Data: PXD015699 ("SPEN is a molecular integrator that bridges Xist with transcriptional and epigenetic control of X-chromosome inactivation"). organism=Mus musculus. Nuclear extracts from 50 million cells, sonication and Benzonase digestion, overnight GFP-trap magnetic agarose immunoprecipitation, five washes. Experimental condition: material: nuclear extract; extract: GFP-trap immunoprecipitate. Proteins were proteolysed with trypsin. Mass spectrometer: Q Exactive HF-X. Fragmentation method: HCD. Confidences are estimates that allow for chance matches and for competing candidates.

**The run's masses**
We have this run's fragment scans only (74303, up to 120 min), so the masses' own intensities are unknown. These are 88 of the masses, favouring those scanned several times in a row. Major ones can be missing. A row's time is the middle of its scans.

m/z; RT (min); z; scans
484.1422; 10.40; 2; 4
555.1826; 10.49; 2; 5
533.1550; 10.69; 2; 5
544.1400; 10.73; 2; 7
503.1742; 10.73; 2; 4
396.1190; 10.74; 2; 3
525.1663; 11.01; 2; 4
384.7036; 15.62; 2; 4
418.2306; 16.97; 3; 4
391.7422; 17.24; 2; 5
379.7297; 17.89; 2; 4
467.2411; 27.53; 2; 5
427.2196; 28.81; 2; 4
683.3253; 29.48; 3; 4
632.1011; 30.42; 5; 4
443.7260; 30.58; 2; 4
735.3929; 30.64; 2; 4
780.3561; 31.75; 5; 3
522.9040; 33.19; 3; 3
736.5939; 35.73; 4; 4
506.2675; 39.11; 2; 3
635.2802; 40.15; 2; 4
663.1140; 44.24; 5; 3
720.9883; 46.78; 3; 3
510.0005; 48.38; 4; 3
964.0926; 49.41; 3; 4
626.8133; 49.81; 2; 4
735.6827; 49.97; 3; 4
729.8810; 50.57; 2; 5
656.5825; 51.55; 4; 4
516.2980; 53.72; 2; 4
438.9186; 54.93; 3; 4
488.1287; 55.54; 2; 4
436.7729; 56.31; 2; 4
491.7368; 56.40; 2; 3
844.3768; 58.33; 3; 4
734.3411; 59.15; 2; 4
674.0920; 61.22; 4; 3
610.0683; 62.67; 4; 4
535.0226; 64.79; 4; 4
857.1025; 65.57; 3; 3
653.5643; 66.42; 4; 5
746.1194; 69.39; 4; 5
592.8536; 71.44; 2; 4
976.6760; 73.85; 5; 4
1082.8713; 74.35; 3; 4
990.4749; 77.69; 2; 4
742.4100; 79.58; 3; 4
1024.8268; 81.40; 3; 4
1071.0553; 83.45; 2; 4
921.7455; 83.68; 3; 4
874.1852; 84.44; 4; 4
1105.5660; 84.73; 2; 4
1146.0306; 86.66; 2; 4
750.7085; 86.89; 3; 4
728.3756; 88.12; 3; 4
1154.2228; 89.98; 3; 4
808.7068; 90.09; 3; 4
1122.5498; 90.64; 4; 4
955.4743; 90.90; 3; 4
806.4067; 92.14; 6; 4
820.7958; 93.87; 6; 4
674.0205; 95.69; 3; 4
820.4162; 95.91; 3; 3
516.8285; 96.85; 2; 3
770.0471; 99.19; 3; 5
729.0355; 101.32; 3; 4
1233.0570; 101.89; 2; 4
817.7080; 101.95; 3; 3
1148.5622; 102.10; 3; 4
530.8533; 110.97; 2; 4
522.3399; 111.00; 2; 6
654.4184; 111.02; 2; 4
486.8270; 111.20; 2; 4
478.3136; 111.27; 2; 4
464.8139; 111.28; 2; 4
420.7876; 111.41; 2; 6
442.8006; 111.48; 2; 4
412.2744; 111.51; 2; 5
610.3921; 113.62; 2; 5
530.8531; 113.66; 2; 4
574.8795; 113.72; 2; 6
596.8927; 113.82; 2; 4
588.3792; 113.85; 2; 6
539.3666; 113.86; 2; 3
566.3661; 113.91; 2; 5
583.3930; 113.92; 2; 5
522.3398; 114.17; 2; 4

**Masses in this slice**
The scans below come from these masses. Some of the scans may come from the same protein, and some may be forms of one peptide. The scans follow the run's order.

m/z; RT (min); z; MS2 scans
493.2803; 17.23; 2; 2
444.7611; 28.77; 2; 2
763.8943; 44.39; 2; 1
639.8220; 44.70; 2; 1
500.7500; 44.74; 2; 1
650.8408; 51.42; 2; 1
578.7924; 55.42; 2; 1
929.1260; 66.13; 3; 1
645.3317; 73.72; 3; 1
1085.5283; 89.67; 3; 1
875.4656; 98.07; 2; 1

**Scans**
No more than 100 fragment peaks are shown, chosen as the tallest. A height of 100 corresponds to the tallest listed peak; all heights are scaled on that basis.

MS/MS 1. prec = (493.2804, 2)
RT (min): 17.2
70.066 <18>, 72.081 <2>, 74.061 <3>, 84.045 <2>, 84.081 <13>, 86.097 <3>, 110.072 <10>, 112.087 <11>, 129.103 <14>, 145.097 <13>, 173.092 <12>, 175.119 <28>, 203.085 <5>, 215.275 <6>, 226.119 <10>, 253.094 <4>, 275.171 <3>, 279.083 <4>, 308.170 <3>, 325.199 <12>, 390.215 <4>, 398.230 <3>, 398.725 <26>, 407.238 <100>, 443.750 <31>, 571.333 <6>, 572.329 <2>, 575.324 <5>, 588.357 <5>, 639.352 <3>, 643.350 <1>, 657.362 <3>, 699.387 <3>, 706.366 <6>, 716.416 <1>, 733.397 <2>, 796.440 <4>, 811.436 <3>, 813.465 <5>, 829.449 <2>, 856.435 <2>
Interpretation: ATPQGVTRR
Estimated probability: 98%
Peak annotations: [(175.119, "y1"), (588.357, "y5"), (716.416, "y6"), (813.465, "y7"), (407.238, "y7++"), (173.092, "b2"), (811.436, "b8"), (571.333, "y5-NH3"), (699.387, "y6-NH3"), (796.440, "y7-NH3"), (398.230, "y7-H2O++"), (398.725, "y7-NH3++"), (145.097, "a2"), (226.119, "internal-PQ"), (70.066, "imm P"), (72.081, "imm V"), (74.061, "imm T"), (84.045, "imm Q-NH3"), (112.087, "imm R-NH3")]

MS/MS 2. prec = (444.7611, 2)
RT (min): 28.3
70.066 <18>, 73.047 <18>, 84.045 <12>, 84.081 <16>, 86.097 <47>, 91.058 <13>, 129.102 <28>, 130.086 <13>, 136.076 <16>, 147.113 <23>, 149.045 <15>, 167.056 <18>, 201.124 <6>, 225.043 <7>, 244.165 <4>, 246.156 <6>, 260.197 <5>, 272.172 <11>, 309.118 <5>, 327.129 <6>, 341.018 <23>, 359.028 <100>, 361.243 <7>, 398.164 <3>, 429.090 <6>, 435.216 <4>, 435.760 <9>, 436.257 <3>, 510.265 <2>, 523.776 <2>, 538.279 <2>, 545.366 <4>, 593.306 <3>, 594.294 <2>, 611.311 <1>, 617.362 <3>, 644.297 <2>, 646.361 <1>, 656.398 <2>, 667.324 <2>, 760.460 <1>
Interpretation: QSQALTLK
Estimated probability: 99%
Peak annotations: [(147.113, "y1"), (260.197, "y2"), (361.243, "y3"), (545.366, "y5"), (760.460, "y7"), (129.102, "y1-H2O"), (130.086, "y1-NH3"), (656.398, "y6-NH3"), (327.129, "b3-NH3"), (398.164, "b4-NH3"), (510.265, "b5-H2O"), (611.311, "b6-H2O"), (435.760, "precursor-H2O++"), (84.045, "imm Q-NH3"), (84.081, "imm K-NH3"), (86.097, "imm L/I")]

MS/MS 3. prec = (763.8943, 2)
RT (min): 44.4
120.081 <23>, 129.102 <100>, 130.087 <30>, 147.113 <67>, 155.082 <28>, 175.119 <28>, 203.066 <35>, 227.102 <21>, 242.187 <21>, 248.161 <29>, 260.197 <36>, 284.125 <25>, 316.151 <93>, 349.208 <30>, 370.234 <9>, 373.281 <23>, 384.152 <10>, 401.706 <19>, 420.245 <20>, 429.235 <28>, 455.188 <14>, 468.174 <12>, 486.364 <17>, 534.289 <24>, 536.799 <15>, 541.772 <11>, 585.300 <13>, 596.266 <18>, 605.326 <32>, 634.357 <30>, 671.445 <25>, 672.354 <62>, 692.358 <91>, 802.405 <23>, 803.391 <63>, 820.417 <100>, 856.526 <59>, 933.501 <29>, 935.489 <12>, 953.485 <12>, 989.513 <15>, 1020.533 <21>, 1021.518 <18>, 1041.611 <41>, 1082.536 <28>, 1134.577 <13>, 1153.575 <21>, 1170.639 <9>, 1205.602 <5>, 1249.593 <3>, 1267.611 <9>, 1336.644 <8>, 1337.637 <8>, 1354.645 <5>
Interpretation: SDGPEGQGQGQLLIK
Estimated probability: 99%
Peak annotations: [(147.113, "y1"), (260.197, "y2"), (373.281, "y3"), (486.364, "y4"), (671.445, "y6"), (856.526, "y8"), (1041.611, "y10"), (1170.639, "y11"), (634.357, "y12++"), (203.066, "b2"), (129.102, "y1-H2O"), (130.087, "y1-NH3"), (242.187, "y2-H2O"), (468.174, "b5-H2O"), (1249.593, "b13-H2O"), (284.125, "internal-GPE")]

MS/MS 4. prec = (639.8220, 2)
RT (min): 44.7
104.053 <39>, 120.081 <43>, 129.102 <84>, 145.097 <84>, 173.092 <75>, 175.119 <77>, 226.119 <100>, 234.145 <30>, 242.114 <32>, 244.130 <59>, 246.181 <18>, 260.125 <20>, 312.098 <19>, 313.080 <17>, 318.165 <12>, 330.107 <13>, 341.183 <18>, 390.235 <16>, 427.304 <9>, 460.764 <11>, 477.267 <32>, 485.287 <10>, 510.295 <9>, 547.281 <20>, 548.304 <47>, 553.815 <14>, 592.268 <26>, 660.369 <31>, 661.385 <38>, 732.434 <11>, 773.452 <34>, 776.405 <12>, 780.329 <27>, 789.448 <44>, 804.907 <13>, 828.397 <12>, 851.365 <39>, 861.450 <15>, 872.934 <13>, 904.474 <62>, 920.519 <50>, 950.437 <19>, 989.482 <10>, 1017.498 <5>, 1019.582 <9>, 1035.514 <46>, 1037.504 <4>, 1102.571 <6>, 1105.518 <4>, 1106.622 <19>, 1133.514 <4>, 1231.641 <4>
Interpretation: GSVMDGAIASGVSK
Estimated probability: 99%
Peak annotations: [(234.145, "y2"), (390.235, "y4"), (477.267, "y5"), (548.304, "y6"), (661.385, "y7"), (789.448, "y9"), (904.474, "y10"), (1035.514, "y11"), (244.130, "b3"), (129.102, "y1-H2O"), (1017.498, "y11-H2O"), (226.119, "b3-H2O"), (104.053, "imm M")]
Probable co-eluting peptide: TASVFLLEKDR, charge 2, m/z 639.86; its peaks: b2 173.092, y1 175.119, b3 260.125, y4 547.281, y5 660.369, b7 732.434, y6 773.452, y7 920.519, y8 1019.582, y9 1106.622

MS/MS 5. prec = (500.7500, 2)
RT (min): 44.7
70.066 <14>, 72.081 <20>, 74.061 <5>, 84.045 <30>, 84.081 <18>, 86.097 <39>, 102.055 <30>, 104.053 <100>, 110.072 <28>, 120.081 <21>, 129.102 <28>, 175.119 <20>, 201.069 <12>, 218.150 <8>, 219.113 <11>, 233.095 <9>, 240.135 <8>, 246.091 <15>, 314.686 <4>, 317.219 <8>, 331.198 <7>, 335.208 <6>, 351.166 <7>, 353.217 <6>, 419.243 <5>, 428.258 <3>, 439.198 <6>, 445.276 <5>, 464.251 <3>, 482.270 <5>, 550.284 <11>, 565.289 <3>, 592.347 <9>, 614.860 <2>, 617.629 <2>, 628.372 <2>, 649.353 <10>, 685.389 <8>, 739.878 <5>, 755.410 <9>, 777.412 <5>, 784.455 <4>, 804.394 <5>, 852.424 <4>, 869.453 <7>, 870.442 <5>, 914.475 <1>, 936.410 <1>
Interpretation: MNYFQVAK
Estimated probability: 99%
Peak annotations: [(218.150, "y2"), (317.219, "y3"), (445.276, "y4"), (592.347, "y5"), (755.410, "y6"), (869.453, "y7"), (246.091, "b2"), (129.102, "y1-H2O"), (852.424, "y7-NH3"), (439.198, "internal-YFQ"), (72.081, "imm V"), (84.045, "imm Q-NH3"), (84.081, "imm K-NH3"), (104.053, "imm M"), (120.081, "imm F")]
Probable co-eluting peptide: EKLEMEMEAARHEHQVMLMR, charge 5, m/z 500.44; its peaks: y1 175.119, y3 419.243, y4 550.284, y5 649.353, y6 777.412, y7 914.475

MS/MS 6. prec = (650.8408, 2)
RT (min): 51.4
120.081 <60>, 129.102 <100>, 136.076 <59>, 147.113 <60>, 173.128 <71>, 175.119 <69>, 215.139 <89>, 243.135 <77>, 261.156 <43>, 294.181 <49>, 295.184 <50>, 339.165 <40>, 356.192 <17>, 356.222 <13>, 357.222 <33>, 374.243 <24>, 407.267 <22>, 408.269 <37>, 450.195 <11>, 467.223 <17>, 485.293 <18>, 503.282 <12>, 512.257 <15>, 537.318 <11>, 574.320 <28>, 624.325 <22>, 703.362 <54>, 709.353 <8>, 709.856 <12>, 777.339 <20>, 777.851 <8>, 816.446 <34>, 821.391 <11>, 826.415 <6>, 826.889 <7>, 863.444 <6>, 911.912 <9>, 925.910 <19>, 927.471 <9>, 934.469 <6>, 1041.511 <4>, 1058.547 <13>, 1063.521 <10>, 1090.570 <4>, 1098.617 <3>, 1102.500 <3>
Interpretation: ELNQIEAELNK
Estimated probability: 99%
Peak annotations: [(147.113, "y1"), (261.156, "y2"), (374.243, "y3"), (503.282, "y4"), (574.320, "y5"), (703.362, "y6"), (816.446, "y7"), (1058.547, "y9"), (243.135, "b2"), (129.102, "y1-H2O"), (927.471, "y8-NH3"), (339.165, "b3-H2O"), (467.223, "b4-H2O"), (709.353, "b6-H2O"), (215.139, "a2"), (356.192, "internal-LNQ")]

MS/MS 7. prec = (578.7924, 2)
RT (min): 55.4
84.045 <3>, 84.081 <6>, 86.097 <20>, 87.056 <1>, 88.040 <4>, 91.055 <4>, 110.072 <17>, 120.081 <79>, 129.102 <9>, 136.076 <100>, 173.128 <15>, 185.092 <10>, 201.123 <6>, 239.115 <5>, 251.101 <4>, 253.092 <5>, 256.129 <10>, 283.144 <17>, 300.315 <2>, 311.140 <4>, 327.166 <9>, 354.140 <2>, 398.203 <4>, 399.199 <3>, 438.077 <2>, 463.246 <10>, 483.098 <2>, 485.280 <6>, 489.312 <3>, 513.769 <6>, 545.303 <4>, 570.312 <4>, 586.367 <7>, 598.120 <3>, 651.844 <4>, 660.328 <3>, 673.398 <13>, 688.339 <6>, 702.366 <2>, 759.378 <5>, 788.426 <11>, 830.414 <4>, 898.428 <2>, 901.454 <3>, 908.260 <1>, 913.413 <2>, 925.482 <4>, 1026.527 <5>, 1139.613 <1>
Interpretation: (+42.01)-AAAAAAGPEMVR
Estimated probability: 90%
Peak annotations: [(688.339, "y6"), (759.378, "y7"), (830.414, "y8"), (901.454, "y9"), (185.092, "b2"), (256.129, "b3"), (327.166, "b4"), (398.203, "b5"), (84.045, "imm E-H2O")]

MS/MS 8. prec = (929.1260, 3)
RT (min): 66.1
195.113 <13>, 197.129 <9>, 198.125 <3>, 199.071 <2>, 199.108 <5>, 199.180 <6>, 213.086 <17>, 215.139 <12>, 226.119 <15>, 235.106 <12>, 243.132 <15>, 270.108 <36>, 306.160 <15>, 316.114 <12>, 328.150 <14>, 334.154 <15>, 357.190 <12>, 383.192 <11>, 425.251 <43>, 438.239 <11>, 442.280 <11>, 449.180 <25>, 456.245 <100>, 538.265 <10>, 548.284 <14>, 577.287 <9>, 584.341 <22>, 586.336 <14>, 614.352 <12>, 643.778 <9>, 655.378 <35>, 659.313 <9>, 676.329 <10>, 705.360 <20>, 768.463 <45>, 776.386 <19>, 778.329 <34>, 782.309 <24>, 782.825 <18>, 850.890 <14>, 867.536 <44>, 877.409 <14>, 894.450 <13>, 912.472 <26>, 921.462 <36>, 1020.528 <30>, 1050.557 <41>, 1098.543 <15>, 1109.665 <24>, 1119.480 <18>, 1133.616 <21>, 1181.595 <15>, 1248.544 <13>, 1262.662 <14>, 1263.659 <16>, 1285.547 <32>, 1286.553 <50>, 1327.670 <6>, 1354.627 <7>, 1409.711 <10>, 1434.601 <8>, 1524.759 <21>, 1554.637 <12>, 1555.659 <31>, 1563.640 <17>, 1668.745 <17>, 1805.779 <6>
Interpretation: AMDEMNGKEIEGEEIEIVLAKPPDK
Estimated probability: 90%
Peak annotations: [(456.245, "y4"), (584.341, "y5"), (655.378, "y6"), (768.463, "y7"), (867.536, "y8"), (1109.665, "y10"), (1119.480, "b10"), (1248.544, "b11"), (1434.601, "b13"), (1563.640, "b14"), (782.309, "b14++"), (1805.779, "b16"), (438.239, "y4-H2O"), (316.114, "internal-EGE")]

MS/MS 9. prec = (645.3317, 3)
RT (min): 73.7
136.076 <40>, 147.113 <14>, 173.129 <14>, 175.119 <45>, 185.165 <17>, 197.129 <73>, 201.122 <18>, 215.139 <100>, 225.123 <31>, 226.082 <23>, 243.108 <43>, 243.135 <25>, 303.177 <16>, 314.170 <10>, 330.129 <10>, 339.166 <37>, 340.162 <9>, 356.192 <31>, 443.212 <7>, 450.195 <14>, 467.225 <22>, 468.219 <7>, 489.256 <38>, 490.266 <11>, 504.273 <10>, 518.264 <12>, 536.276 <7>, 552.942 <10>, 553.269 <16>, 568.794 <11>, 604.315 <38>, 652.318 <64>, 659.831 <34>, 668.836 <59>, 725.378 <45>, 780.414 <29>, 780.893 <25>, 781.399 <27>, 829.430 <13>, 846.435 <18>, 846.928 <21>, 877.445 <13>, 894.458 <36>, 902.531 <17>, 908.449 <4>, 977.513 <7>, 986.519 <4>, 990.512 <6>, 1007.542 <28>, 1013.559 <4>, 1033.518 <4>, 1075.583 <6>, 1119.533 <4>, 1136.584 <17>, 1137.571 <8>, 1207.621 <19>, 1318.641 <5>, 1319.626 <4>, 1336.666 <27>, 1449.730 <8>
Against scan 6, the neutral mass is about 633.31 Da heavier. Recurring here: that scan's b2. Moved by the same mass: scan 6's y1 to 780.414 (y5 here), y2 to 894.458 (y6 here), y3 to 1007.542 (y7 here), y4 to 1136.584 (y8 here), y5 to 1207.621 (y9 here).
Interpretation: ELNQIEAELNKYWQR
Estimated probability: 99%
Peak annotations: [(175.119, "y1"), (303.177, "y2"), (489.256, "y3"), (652.318, "y4"), (780.414, "y5"), (894.458, "y6"), (1007.542, "y7"), (504.273, "y7++"), (1136.584, "y8"), (568.794, "y8++"), (1207.621, "y9"), (604.315, "y9++"), (1336.666, "y10"), (668.836, "y10++"), (725.378, "y11++"), (846.435, "y13++"), (243.135, "b2"), (990.512, "y7-NH3"), (1319.626, "y10-NH3"), (659.831, "y10-H2O++"), (780.893, "y12-NH3++"), (225.123, "b2-H2O"), (339.166, "b3-H2O"), (467.225, "b4-H2O"), (215.139, "a2"), (243.108, "internal-NQ"), (314.170, "internal-IEA"), (330.129, "internal-EAE"), (356.192, "internal-LNQ"), (443.212, "internal-IEAE"), (136.076, "imm Y"), (781.399, "y12-NH3++ isotope")]

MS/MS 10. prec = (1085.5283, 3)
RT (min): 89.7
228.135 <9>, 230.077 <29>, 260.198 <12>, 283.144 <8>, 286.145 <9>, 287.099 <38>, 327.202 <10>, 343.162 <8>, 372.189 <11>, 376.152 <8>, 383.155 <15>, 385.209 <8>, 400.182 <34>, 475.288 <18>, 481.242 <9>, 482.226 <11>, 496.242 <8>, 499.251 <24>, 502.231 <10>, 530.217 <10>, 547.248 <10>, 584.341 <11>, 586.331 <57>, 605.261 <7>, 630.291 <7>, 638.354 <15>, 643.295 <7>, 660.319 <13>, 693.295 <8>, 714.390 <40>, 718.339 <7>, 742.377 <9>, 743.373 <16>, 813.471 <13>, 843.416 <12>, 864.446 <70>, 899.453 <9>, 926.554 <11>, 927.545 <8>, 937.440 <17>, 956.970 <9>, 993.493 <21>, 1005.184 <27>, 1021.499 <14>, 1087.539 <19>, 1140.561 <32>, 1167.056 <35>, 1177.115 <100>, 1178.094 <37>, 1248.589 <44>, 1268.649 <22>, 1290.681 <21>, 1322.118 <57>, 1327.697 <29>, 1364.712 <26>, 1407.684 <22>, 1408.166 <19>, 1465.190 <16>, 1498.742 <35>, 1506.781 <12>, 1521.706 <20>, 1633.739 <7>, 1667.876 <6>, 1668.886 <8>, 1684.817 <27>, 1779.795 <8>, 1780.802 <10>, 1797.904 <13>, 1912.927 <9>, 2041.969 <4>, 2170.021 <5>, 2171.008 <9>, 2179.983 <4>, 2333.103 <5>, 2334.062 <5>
Interpretation: VINDGLFYYEQDLWTEKFEPEYSQIK
Estimated probability: 99%
Peak annotations: [(260.198, "y2"), (475.288, "y4"), (638.354, "y5"), (864.446, "y7"), (993.493, "y8"), (1140.561, "y9"), (1268.649, "y10"), (1498.742, "y12"), (1684.817, "y13"), (1797.904, "y14"), (899.453, "y14++"), (1912.927, "y15"), (956.970, "y15++"), (2170.021, "y17"), (2333.103, "y18"), (1167.056, "y18++"), (1248.589, "y19++"), (1322.118, "y20++"), (1521.706, "y24++"), (327.202, "b3"), (499.251, "b5"), (481.242, "b5-H2O"), (482.226, "b5-NH3"), (742.377, "b7-NH3"), (287.099, "internal-NDG"), (343.162, "internal-IND"), (400.182, "internal-INDG"), (718.339, "internal-PEYSQI"), (2171.008, "y17 isotope")]

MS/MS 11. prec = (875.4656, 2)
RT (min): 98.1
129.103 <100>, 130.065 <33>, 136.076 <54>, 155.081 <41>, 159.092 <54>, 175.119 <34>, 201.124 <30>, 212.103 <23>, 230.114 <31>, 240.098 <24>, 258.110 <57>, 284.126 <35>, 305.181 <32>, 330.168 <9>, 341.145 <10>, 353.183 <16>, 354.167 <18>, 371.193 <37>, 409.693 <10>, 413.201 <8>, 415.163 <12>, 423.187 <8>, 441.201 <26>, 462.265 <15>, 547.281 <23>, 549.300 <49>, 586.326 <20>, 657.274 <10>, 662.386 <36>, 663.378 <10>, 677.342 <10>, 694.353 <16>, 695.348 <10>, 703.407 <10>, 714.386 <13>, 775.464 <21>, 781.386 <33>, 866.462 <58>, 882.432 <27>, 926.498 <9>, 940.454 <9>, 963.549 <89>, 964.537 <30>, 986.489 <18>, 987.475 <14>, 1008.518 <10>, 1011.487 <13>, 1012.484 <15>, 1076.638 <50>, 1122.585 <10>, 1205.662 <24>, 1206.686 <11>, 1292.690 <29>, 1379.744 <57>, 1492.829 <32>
Interpretation: QELSSELSTLLSSLSR
Estimated probability: 99%
Peak annotations: [(175.119, "y1"), (462.265, "y4"), (549.300, "y5"), (662.386, "y6"), (775.464, "y7"), (963.549, "y9"), (1076.638, "y10"), (1205.662, "y11"), (1292.690, "y12"), (1379.744, "y13"), (1492.829, "y14"), (258.110, "b2"), (371.193, "b3"), (240.098, "b2-H2O"), (353.183, "b3-H2O"), (354.167, "b3-NH3"), (441.201, "b4-NH3"), (657.274, "b6-NH3"), (230.114, "a2"), (866.462, "precursor-H2O++"), (201.124, "internal-LS"), (330.168, "internal-ELS")]

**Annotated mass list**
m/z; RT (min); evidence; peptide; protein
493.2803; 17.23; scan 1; ATPQGVTRR; Larp4
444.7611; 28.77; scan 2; QSQALTLK; Nup188
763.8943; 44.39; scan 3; SDGPEGQGQGQLLIK; Nup188
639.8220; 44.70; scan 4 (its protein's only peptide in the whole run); GSVMDGAIASGVSK; Wdr20 (rests on one peptide)
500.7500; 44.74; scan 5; MNYFQVAK; Usp7
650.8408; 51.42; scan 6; ELNQIEAELNK; Nup188
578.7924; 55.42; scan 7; (+42.01)-AAAAAAGPEMVR; Mapk1
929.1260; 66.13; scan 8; AMDEMNGKEIEGEEIEIVLAKPPDK; Hnrnpr
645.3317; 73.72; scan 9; ELNQIEAELNKYWQR; Nup188
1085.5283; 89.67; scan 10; VINDGLFYYEQDLWTEKFEPEYSQIK; Larp1
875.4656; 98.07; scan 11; QELSSELSTLLSSLSR; Nup188

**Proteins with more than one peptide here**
- Scans 2, 3, 6, 9 and 11: 5 peptides of Nucleoporin NUP188 (Nup188, Q6ZQH8). These scans cover residues 28-42, 117-124, 798-812 and 1695-1710 of its 1759 residues.